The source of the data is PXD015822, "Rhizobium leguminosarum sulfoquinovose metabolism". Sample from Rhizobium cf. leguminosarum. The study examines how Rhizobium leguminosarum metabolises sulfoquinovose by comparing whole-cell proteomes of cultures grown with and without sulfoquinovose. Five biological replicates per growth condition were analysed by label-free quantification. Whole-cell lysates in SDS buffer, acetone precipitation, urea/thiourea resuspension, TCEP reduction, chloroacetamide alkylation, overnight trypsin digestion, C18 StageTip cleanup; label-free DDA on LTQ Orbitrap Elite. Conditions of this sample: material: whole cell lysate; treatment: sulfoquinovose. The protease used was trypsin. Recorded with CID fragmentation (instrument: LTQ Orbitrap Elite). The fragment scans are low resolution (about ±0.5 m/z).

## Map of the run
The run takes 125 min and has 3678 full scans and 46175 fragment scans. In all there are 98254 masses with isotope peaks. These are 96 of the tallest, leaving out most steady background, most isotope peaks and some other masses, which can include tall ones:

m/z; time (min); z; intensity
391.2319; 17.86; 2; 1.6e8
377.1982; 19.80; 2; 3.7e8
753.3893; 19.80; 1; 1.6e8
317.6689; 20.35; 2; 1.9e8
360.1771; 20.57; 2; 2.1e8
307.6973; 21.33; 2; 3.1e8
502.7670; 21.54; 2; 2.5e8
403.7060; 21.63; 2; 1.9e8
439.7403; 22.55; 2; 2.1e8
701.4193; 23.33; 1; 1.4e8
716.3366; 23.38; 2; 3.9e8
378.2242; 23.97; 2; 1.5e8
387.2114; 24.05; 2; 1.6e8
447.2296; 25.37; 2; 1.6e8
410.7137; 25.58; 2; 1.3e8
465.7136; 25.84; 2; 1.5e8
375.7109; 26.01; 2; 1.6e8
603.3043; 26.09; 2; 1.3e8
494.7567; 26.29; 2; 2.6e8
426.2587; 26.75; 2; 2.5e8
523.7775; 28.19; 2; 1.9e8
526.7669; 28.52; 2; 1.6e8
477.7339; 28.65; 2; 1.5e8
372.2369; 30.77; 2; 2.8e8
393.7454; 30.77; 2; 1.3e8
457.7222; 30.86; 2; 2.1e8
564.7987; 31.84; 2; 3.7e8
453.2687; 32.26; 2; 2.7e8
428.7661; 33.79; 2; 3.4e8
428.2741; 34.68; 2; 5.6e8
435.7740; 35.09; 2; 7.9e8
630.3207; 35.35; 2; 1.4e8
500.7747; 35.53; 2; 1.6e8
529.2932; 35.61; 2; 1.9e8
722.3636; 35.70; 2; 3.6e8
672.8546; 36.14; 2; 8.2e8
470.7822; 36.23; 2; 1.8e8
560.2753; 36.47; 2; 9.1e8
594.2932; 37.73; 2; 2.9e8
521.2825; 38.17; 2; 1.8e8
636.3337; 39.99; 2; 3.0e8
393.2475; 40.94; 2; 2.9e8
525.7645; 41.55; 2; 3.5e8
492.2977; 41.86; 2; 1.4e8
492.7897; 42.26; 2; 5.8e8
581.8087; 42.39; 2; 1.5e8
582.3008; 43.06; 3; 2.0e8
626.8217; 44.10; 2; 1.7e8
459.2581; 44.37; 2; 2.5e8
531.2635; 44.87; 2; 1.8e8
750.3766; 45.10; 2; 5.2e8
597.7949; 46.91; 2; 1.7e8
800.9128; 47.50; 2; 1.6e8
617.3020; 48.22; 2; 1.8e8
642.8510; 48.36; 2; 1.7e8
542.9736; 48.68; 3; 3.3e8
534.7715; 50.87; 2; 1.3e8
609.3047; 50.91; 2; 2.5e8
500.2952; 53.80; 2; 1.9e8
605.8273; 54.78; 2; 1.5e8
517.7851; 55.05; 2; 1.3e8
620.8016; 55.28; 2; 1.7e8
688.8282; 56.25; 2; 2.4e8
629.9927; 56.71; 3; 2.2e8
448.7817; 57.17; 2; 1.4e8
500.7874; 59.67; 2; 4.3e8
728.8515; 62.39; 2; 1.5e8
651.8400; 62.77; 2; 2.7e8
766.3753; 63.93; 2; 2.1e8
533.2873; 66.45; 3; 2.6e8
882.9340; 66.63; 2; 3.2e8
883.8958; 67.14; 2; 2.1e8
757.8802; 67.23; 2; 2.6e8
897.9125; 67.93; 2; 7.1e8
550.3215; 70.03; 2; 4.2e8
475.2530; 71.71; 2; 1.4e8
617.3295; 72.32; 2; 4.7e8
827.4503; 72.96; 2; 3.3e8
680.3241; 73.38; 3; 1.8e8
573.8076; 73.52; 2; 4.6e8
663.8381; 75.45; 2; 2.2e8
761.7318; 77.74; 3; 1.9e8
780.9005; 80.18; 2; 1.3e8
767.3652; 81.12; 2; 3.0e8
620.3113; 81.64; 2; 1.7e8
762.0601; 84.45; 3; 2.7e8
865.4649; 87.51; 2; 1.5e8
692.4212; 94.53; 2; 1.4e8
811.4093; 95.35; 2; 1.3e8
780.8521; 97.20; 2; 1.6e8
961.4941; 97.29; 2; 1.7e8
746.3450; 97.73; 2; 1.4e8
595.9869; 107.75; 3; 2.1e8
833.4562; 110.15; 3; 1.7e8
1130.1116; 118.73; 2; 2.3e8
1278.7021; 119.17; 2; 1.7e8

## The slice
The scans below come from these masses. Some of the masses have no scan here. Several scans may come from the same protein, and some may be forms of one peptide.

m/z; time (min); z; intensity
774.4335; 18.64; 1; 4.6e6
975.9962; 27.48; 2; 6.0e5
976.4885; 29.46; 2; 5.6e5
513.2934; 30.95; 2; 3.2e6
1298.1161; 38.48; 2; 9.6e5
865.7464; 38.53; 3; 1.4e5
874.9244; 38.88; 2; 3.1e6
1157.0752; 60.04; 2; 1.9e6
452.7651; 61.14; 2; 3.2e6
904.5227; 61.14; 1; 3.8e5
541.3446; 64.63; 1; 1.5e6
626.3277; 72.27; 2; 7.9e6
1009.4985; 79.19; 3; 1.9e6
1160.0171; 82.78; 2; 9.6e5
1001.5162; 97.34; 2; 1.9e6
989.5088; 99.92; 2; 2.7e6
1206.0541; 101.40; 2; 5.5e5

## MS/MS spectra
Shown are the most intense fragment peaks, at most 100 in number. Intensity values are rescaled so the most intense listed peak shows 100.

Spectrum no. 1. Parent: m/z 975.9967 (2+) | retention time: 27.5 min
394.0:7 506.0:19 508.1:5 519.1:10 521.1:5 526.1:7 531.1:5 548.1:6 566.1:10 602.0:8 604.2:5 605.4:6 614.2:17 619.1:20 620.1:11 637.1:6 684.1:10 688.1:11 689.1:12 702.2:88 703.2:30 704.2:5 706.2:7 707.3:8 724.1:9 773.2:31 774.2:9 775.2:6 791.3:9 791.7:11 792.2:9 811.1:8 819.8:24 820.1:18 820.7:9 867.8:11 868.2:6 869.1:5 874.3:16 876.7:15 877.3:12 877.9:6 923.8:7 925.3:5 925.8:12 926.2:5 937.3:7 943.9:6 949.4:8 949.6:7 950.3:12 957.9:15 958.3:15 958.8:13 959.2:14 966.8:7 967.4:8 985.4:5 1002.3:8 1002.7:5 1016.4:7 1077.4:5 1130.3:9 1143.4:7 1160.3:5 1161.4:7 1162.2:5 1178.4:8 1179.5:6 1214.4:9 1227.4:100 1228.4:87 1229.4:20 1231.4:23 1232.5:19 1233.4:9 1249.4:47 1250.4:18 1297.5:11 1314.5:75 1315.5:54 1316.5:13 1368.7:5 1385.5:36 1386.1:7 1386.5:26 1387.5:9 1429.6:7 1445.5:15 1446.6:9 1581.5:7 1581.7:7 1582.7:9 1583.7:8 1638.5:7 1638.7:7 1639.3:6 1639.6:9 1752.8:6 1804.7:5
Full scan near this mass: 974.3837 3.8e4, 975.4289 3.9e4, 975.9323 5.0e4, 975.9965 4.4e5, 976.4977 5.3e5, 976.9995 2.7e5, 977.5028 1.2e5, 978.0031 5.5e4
Proposed peptide: TPNGPVASPQQTAPVGSSQK (0.99)
Protein: Uncharacterized protein (HLI17_20510, A0A7Y2R781, Rhizobium laguerreae)
Explained peaks: y5 506.0, b6-H2O 548.1, b6 566.1, y12++ 614.2, b7-H2O 619.1, b7 637.1, y7-H2O or y14-H2O++ 684.1, y7 702.2, y7 13C 703.2, b8-H2O 706.2, b8 724.1, y8 773.2, y8 13C 774.2, y16++ 791.7, y17++ 819.8, y18-H2O++ 867.8, y9 874.3, y18++ 876.7, y19++ 925.8, b10 949.4, p-H2O++ 966.8, y10 1002.3, b11 1077.4, y11 1130.3, b12-H2O 1160.3, b12-NH3 1161.4, b12 1178.4, b12 13C 1179.5, y12 1227.4, y12 13C 1228.4, b13-H2O 1231.4, b13-H2O 13C 1232.5, b13 1249.4, b13 13C 1250.4, y13-NH3 1297.5, y13 1314.5, y13 13C 1315.5, y14 1385.5, b15 1445.5, b15 13C 1446.6, y16 1581.7, y17 1638.7, y18 1752.8, b19 1804.7

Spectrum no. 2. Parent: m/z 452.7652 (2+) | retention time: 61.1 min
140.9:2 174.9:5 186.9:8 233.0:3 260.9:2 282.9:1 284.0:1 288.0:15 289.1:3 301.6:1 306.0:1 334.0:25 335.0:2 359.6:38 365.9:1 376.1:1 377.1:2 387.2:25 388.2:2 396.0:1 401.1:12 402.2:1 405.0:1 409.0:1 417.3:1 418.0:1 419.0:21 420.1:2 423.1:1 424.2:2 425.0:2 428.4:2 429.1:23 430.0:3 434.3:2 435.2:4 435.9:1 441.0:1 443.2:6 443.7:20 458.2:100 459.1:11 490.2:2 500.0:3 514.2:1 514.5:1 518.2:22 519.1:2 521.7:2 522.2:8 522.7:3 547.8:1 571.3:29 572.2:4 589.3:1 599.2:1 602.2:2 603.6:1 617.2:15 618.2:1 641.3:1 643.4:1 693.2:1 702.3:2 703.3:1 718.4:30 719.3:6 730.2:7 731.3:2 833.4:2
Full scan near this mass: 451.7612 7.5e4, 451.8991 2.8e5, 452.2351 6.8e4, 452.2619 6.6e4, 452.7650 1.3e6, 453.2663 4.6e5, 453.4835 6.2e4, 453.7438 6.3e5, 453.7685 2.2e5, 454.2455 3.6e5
Proposed peptide: ADFIAVIR (0.99)
Protein: Uncharacterized protein (HLI17_20510, A0A7Y2R781, Rhizobium laguerreae)
Explained peaks: y1 174.9, b2 186.9, y2 288.0, b3 334.0, y6++ 359.6, y3 387.2, y3 13C 388.2, b4-H2O 429.1, b4-H2O 13C 430.0, p-H2O++ 443.7, y4 458.2, y4 13C 459.1, b5-H2O 500.0, b5 518.2, b5 13C 519.1, y5 571.3, y5 13C 572.2, b6 617.2, b6 13C 618.2, y6 718.4, y6 13C 719.3, b7 730.2, b7 13C 731.3

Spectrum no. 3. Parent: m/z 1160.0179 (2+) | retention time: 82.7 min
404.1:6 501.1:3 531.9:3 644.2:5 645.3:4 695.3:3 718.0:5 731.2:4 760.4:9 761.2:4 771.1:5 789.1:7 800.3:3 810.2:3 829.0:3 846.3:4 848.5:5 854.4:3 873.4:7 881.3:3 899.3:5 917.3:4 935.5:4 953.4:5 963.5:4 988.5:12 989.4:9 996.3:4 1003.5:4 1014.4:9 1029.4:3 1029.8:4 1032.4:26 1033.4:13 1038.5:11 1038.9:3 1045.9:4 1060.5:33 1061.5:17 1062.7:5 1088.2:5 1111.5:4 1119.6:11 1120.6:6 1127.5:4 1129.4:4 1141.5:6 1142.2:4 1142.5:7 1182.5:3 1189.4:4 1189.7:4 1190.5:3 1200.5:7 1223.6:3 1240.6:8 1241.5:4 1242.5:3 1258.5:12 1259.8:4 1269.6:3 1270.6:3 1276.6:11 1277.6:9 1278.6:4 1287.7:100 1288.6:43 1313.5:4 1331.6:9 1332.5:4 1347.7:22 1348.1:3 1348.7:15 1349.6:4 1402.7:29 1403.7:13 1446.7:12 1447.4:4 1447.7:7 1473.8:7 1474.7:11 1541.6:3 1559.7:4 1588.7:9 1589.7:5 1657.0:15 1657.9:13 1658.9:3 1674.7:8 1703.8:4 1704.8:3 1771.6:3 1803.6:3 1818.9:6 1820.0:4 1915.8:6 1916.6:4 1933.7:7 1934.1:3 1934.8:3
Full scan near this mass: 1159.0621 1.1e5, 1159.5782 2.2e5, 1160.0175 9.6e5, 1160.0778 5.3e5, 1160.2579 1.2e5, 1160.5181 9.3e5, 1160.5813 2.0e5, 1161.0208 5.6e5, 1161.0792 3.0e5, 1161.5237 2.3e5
Proposed peptide: GSVAADDDDADPAMDIDQIVASK (0.99)
Protein: Uncharacterized protein (HLI17_20510, A0A7Y2R781, Rhizobium laguerreae)
Explained peaks: y7 760.4, b9 846.3, y8 873.4, b10-H2O 899.3, b10 917.3, y9 988.5, y9 13C 989.4, b11-H2O 1014.4, b11 1032.4, b11 13C 1033.4, y20++ 1038.5, y10 1119.6, y10 13C 1120.6, b12 1129.4, b13-H2O 1182.5, b13 1200.5, y12-H2O 1269.6, y12 1287.7, y12 13C 1288.6, b14-H2O 1313.5, b14 1331.6, b14 13C 1332.5, y13 1402.7, y13 13C 1403.7, b15 1446.7, y14 1473.8, b16-H2O 1541.6, b16 1559.7, y15 1588.7, y15 13C 1589.7, b17 1674.7, y16 1703.8, y16 13C 1704.8, y17 1818.9, y17 13C 1820.0

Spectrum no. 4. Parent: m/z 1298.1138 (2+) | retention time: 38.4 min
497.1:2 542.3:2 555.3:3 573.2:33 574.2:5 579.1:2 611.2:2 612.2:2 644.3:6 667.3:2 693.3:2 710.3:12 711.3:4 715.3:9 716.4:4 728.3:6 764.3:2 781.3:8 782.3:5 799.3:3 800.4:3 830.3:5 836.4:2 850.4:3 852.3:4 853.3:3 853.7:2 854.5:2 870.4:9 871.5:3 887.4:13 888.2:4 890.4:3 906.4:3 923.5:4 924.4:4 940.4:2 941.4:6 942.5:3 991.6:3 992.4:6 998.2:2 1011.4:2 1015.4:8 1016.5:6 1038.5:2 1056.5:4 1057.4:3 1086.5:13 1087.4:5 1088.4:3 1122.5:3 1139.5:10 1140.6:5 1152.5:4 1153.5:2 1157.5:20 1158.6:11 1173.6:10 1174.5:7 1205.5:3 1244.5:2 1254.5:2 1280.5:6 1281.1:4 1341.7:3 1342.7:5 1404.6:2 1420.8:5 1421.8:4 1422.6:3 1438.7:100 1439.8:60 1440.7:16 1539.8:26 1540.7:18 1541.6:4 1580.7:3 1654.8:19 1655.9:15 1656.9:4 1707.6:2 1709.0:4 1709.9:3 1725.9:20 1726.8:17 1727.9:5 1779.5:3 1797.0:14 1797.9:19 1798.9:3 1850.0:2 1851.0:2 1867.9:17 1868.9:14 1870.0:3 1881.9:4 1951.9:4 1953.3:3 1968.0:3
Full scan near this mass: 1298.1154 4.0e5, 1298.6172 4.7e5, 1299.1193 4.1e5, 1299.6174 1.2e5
Proposed peptide: SVAEQNVAAADTPPASAQGDAAPAETR (0.99)
Protein: Uncharacterized protein (HLI17_20510, A0A7Y2R781, Rhizobium laguerreae)
Explained peaks: b5-H2O 497.1, y5-H2O 555.3, y5 573.2, y5 13C 574.2, b6-H2O 611.2, y6 644.3, b7-H2O 710.3, y7 715.3, y7 13C 716.4, b7 728.3, b8-H2O 781.3, b8 799.3, y8 830.3, b9-H2O 852.3, b9 870.4, b9 13C 871.5, y9 887.4, b10-H2O 923.5, b10-NH3 924.4, b10 941.4, b10 13C 942.5, y10 1015.4, y10 13C 1016.5, b11-H2O 1038.5, b11 1056.5, b11 13C 1057.4, y11 1086.5, y11 13C 1087.4, b12-H2O 1139.5, b12 1157.5, b12 13C 1158.6, y12 1173.6, y12 13C 1174.5, y13 1244.5, y14 1341.7, b15-H2O 1404.6, y15-H2O 1420.8, y15 1438.7, y15 13C 1439.8, y16 1539.8, y16 13C 1540.7, b17 1580.7, y17 1654.8, y17 13C 1655.9, y18 1725.9, y18 13C 1726.8, y19 1797.0, y19 13C 1797.9, y20-H2O 1850.0, y20 1867.9, y20 13C 1868.9, b21 1951.9

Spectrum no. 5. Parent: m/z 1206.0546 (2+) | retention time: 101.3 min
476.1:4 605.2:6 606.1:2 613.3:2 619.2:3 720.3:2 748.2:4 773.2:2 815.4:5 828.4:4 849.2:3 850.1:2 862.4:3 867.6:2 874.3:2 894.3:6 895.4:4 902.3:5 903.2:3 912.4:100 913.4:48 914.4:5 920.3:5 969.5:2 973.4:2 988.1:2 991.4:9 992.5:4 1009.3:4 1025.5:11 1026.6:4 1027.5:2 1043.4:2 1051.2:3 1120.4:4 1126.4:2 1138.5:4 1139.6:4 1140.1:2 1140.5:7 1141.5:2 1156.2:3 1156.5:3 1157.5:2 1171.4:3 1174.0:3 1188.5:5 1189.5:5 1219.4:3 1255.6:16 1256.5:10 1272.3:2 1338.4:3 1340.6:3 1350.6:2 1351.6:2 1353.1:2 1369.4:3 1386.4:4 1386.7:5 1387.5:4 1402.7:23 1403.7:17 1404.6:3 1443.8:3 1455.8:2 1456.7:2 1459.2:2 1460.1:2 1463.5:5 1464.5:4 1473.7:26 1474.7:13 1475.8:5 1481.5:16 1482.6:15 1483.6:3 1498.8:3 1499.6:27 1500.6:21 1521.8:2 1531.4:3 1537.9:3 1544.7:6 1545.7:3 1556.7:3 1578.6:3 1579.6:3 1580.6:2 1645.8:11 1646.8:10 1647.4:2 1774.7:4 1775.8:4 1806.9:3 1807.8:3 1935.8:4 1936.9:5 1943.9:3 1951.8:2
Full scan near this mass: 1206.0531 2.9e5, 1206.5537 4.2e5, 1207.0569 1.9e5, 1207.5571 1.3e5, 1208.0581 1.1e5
Proposed peptide: ESFSWETAAFDDLPPIEAGSNK (0.99)
Protein: Uncharacterized protein (HLI17_20510, A0A7Y2R781, Rhizobium laguerreae)
Explained peaks: y6 605.2, y6 13C 606.1, b5-H2O 619.2, b6-H2O 748.2, y8 815.4, y9 912.4, y9 13C 913.4, b8-H2O 920.3, b9-H2O 991.4, b9-H2O 13C 992.5, b9 1009.3, y10 1025.5, y10 13C 1026.6, b10-H2O 1138.5, y11 1140.5, b10 1156.5, b10 13C 1157.5, y12 1255.6, y12 13C 1256.5, b12 1386.4, y13 1402.7, y13 13C 1403.7, y14 1473.7, y14 13C 1474.7, b13-H2O 1481.5, b13-H2O 13C 1482.6, b13 1499.6, b13 13C 1500.6, y15 1544.7, y15 13C 1545.7, b14-H2O 1578.6, y16 1645.8, y16 13C 1646.8, y17 1774.7, y17 13C 1775.8, b16 1806.9, b16 13C 1807.8, b17 1935.8, b17 13C 1936.9, y18-NH3 1943.9

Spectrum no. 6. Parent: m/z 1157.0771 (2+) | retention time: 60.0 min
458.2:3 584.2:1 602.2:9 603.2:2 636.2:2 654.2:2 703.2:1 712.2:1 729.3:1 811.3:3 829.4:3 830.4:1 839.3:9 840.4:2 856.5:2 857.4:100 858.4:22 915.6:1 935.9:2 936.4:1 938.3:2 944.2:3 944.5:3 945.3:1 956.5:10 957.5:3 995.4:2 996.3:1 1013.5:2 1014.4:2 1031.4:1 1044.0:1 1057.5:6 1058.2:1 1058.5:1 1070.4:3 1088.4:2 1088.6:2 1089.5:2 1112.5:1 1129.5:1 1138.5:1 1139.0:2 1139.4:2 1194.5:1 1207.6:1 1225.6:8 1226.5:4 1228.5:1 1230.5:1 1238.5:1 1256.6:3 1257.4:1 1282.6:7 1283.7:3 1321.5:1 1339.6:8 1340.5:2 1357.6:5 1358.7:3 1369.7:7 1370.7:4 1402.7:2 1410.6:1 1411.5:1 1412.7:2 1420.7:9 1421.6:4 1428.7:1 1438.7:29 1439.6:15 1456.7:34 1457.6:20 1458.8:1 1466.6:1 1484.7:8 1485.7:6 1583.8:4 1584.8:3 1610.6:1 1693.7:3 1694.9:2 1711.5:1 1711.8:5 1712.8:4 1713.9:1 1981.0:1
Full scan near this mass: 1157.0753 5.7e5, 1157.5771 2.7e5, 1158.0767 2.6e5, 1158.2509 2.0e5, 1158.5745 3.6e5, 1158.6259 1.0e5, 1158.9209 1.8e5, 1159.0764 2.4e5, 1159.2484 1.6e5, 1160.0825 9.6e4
Proposed peptide: LLTDGTEVDSGPATVPGTPTAEGK (0.99)
Protein: Uncharacterized protein (HLI17_20510, A0A7Y2R781, Rhizobium laguerreae)
Explained peaks: y6 602.2, y6 13C 603.2, b8-H2O 811.3, b8 829.4, b8 13C 830.4, y9-H2O 839.3, y9 857.4, y9 13C 858.4, b9 944.5, b9 13C 945.3, y10 956.5, y10 13C 957.5, b10-H2O 1013.5, y11 1057.5, b11-H2O 1070.4, b11 1088.4, y13 1225.6, y13 13C 1226.5, b13 1256.6, b13 13C 1257.4, y14 1282.6, y14 13C 1283.7, b14-H2O 1339.6, b14-H2O 13C 1340.5, b14 1357.6, b14 13C 1358.7, y15 1369.7, y15 13C 1370.7, b15-H2O 1438.7, b15-H2O 13C 1439.6, b15 1456.7, b15 13C 1457.6, y16 1484.7, y16 13C 1485.7, y17 1583.8, y17 13C 1584.8, b18-H2O 1693.7, b18 1711.8, b21 1981.0

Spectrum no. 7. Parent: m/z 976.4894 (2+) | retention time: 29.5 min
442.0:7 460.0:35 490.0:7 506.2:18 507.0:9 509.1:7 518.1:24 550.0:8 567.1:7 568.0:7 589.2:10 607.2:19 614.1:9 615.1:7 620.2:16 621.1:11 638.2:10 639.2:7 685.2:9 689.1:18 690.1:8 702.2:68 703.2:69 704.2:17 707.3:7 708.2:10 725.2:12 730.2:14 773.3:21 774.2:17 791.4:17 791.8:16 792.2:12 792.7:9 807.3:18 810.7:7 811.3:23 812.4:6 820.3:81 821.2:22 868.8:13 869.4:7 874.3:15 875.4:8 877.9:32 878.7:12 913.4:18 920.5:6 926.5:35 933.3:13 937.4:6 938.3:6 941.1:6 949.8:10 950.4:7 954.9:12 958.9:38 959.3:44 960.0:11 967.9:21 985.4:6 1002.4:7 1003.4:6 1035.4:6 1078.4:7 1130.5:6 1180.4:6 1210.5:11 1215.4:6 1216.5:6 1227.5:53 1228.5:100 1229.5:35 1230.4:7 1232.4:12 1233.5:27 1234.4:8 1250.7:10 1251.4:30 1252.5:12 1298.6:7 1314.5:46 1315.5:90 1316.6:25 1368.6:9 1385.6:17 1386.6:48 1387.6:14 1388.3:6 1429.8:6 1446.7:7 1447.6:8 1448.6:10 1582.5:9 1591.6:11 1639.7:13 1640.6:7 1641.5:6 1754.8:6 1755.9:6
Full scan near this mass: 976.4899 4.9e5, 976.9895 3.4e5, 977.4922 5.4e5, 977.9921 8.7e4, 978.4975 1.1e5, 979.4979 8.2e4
Against scan 1, this peptide measures about 0.99 Da heavier. Shared peaks include that scan's y9, y10, y11, y12, y12++, y13, y14 and y16++.
Proposed peptide: TPN(+0.98)GPVASPQQTAPVGSSQK (0.70) or something unlisted (0.30)
Protein: Uncharacterized protein (HLI17_20510, A0A7Y2R781, Rhizobium laguerreae), if the peptide is right
Explained peaks: y5 506.2, b6-NH3 550.0, b6 567.1, y12++ 614.1, b7-H2O 620.2, b7 638.2, y7-NH3 685.2, y7 702.2, b8-H2O 707.3, b8-NH3 708.2, b8 725.2, y8 773.3, y16++ 791.4, y17++ 820.3, y9 874.3, y9 13C 875.4, y18++ 877.9, b10-NH3 933.3, b10 950.4, y10-NH3 985.4, y10 1002.4, y10 13C 1003.4, b11 1078.4, y11 1130.5, y12-NH3 1210.5, y12 1227.5, b13-NH3 1233.5, b13-NH3 13C 1234.4, y13 1314.5, y14-NH3 1368.6, y14 1385.6, b15 1446.7

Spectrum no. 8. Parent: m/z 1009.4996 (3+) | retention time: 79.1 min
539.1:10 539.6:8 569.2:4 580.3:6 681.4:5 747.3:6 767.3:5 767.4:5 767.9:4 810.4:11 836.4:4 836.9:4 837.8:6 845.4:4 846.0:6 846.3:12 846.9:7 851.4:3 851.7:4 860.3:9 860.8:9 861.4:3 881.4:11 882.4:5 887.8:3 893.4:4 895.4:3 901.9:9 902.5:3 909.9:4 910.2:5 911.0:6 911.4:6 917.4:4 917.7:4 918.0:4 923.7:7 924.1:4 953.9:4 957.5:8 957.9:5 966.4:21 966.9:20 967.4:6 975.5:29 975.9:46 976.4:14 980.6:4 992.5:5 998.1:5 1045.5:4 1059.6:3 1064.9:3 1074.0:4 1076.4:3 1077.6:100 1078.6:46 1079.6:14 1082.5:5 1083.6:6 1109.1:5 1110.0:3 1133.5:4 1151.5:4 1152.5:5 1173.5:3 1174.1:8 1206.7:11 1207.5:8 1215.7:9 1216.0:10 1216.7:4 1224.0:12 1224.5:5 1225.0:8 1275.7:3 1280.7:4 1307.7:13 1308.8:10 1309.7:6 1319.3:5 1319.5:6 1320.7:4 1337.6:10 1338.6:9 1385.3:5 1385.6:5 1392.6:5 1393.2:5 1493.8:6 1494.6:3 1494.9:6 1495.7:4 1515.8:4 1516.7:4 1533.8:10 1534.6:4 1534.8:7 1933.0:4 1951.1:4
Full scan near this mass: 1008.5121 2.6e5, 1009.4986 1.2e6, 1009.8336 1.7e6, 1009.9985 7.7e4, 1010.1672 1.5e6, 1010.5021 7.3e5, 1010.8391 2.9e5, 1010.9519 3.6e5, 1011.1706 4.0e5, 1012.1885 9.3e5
Proposed peptide: EEPLQGAAAAHFDPVWTEPVAETPAPAPK (0.99)
Protein: Uncharacterized protein (HLI17_20510, A0A7Y2R781, Rhizobium laguerreae)
Explained peaks: y7 681.4, b15++ 767.4, y8 810.4, y16++ 845.4, b16++ 860.8, y9 881.4, y9 13C 882.4, b17-H2O++ 901.9, b17++ 911.0, b18-H2O++ or y28+++ 966.4, b18++ 975.9, y10 980.6, y11-H2O 1059.6, y11 1077.6, y11 13C 1078.6, b21++ 1109.1, b22++ 1173.5, y12 1206.7, y24++ or b23-NH3++ 1216.0, b23++ 1224.0, y13 1307.7, y13 13C 1308.8, b13 1337.6, b13 13C 1338.6, y14 1493.8, y14 13C 1494.6, b15 1533.8, b15 13C 1534.6

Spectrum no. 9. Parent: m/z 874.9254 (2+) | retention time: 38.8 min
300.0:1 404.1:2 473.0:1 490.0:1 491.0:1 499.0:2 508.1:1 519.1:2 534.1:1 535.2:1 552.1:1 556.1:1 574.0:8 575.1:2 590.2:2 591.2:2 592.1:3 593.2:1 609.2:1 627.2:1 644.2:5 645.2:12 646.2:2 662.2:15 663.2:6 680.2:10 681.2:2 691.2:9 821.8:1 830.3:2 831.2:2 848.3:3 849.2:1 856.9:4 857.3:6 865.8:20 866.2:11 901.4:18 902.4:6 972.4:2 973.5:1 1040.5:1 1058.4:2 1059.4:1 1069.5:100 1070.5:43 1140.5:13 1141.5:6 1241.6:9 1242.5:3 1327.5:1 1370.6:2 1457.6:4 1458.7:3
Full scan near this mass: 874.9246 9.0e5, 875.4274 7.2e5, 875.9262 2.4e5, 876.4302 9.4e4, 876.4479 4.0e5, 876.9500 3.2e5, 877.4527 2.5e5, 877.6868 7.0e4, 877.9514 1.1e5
Proposed peptide: QYSETAPAPITADASAR (0.99)
Protein: a variant or close relative of Uncharacterized protein (HLI17_20510, A0A7Y2R781, Rhizobium laguerreae)
Explained peaks: y4 404.1, b4 508.1, y5 519.1, b5-NH3 592.1, b5-NH3 13C 593.2, b5 609.2, b6-H2O 662.2, b6 680.2, b6 13C 681.2, y7 691.2, b8-H2O 830.3, b8-NH3 831.2, b8 848.3, b8 13C 849.2, p-H2O++ 865.8, y9 901.4, y9 13C 902.4, y10 972.4, y10 13C 973.5, b10-H2O 1040.5, b10 1058.4, b10 13C 1059.4, y11 1069.5, y11 13C 1070.5, y12 1140.5, y13 1241.6, y13 13C 1242.5, b13-H2O 1327.5, y15 1457.6, y15 13C 1458.7

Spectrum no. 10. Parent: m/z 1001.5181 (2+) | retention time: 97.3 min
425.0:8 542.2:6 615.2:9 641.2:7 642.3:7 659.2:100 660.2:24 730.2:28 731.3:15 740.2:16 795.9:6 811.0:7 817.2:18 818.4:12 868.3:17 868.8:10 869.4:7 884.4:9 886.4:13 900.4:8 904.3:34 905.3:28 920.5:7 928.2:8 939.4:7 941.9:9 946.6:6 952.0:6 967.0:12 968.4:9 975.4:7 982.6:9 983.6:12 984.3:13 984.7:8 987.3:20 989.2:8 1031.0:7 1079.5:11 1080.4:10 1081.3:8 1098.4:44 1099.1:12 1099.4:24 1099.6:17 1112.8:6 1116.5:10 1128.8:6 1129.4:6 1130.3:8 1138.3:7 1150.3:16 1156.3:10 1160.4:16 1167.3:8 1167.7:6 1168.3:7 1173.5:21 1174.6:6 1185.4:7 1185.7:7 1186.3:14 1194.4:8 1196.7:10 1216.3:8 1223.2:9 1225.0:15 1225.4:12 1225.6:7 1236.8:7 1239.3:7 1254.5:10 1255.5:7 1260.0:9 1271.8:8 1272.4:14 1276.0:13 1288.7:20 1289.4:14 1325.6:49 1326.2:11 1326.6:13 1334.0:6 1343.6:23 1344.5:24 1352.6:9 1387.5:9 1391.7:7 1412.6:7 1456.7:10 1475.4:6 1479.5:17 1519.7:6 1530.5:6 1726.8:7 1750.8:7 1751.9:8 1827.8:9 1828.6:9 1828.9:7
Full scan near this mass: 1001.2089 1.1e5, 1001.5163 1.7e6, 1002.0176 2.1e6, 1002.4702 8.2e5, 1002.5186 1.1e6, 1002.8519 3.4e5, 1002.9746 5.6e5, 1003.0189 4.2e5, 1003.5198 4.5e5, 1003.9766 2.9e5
Proposed peptide: EALVAMVDGLVSSAPSQATR (0.99)
Protein: Uncharacterized protein (HLI17_20510, A0A7Y2R781, Rhizobium laguerreae)
Explained peaks: b6 615.2, y6-H2O 641.2, y6 659.2, y6 13C 660.2, y7 730.2, y7 13C 731.3, y8 817.2, y8 13C 818.4, b9-H2O 868.3, b9 886.4, y9 904.3, b11 1098.4, y11 1116.5, y12 1173.5, y12 13C 1174.6, b12 1185.4, b13-H2O 1254.5, b13-H2O 13C 1255.5, b13 1272.4, b14-H2O 1325.6, b14 1343.6, y14 1387.5, a15 1412.6, b18 1726.8, b19 1827.8

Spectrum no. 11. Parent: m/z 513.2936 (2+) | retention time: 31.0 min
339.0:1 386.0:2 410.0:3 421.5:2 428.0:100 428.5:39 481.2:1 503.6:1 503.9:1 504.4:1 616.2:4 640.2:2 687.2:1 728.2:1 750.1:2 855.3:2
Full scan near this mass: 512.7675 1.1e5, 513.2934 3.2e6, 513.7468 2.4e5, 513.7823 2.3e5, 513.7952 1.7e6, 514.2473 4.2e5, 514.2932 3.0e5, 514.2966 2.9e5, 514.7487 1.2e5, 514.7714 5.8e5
Proposed peptide: VAPAAVMPAAK (0.90)
Protein: Uncharacterized protein (HLI17_20510, A0A7Y2R781, Rhizobium laguerreae)
Explained peaks: b4 339.0, y4 386.0, b5 410.0, y9++ 428.0, y6 616.2, b7 640.2, y9 855.3

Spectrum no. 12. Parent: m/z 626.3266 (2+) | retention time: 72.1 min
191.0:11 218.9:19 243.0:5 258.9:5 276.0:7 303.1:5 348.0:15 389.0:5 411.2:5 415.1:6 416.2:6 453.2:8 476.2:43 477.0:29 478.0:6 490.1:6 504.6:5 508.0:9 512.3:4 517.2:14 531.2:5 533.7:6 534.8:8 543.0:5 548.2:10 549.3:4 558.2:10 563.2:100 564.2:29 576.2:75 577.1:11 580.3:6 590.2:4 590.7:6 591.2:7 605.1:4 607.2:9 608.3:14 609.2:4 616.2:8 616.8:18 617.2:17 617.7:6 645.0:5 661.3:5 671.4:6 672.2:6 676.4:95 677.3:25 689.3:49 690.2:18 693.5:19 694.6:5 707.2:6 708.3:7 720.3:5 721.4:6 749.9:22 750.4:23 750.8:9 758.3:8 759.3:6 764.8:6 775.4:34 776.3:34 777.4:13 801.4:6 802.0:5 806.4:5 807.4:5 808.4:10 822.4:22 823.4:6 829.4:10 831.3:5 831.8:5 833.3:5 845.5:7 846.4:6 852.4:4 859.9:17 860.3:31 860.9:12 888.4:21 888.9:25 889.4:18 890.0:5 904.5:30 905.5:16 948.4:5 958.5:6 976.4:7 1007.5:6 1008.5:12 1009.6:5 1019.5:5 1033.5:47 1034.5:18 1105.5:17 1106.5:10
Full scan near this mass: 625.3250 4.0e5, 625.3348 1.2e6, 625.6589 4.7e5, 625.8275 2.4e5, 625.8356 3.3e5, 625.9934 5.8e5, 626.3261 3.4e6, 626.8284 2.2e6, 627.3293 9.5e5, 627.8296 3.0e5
Proposed peptide: AFEEVISSLEK (0.99)
Protein: Uncharacterized protein (HLI17_20510, A0A7Y2R781, Rhizobium laguerreae)
Explained peaks: a2 191.0, b2 218.9, y2 276.0, b3 348.0, y4 476.2, y9++ 517.2, a5 548.2, b5-H2O 558.2, y5 563.2, y5 13C 564.2, b5 576.2, b5 13C 577.1, y10++ 590.7, p-H2O++ 617.2, a6 661.3, y6 676.4, y6 13C 677.3, b6 689.3, b6 13C 690.2, y7 775.4, b7 776.3, b7 13C 777.4, y8 904.5, y8 13C 905.5, b9 976.4, y9 1033.5, y9 13C 1034.5, b10 1105.5, b10 13C 1106.5

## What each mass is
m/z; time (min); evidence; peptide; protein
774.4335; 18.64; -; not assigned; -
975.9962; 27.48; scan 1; TPNGPVASPQQTAPVGSSQK; Uncharacterized protein (A0A7Y2R781)
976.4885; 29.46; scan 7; TPN(+0.98)GPVASPQQTAPVGSSQK (uncertain); Uncharacterized protein (A0A7Y2R781), if the peptide is right
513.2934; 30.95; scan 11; VAPAAVMPAAK; Uncharacterized protein (A0A7Y2R781)
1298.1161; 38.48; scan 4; SVAEQNVAAADTPPASAQGDAAPAETR; Uncharacterized protein (A0A7Y2R781)
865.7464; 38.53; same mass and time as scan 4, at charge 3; SVAEQNVAAADTPPASAQGDAAPAETR; Uncharacterized protein (A0A7Y2R781)
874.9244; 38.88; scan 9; QYSETAPAPITADASAR; a variant or close relative of Uncharacterized protein (A0A7Y2R781)
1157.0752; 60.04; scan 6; LLTDGTEVDSGPATVPGTPTAEGK; Uncharacterized protein (A0A7Y2R781)
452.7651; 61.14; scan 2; ADFIAVIR; Uncharacterized protein (A0A7Y2R781)
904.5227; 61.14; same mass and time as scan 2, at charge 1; ADFIAVIR; Uncharacterized protein (A0A7Y2R781)
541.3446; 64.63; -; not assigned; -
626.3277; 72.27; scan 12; AFEEVISSLEK; Uncharacterized protein (A0A7Y2R781)
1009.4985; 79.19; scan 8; EEPLQGAAAAHFDPVWTEPVAETPAPAPK; Uncharacterized protein (A0A7Y2R781)
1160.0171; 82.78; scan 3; GSVAADDDDADPAMDIDQIVASK; Uncharacterized protein (A0A7Y2R781)
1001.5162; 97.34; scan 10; EALVAMVDGLVSSAPSQATR; Uncharacterized protein (A0A7Y2R781)
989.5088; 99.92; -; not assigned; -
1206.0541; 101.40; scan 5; ESFSWETAAFDDLPPIEAGSNK; Uncharacterized protein (A0A7Y2R781)

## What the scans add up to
- Scans 1, 2, 3, 4, 5, 6, 8, 9, 10, 11 and 12: 11 peptides of Uncharacterized protein (HLI17_20510, A0A7Y2R781, Rhizobium laguerreae) or of its close relatives. Scan 7 may belong here too.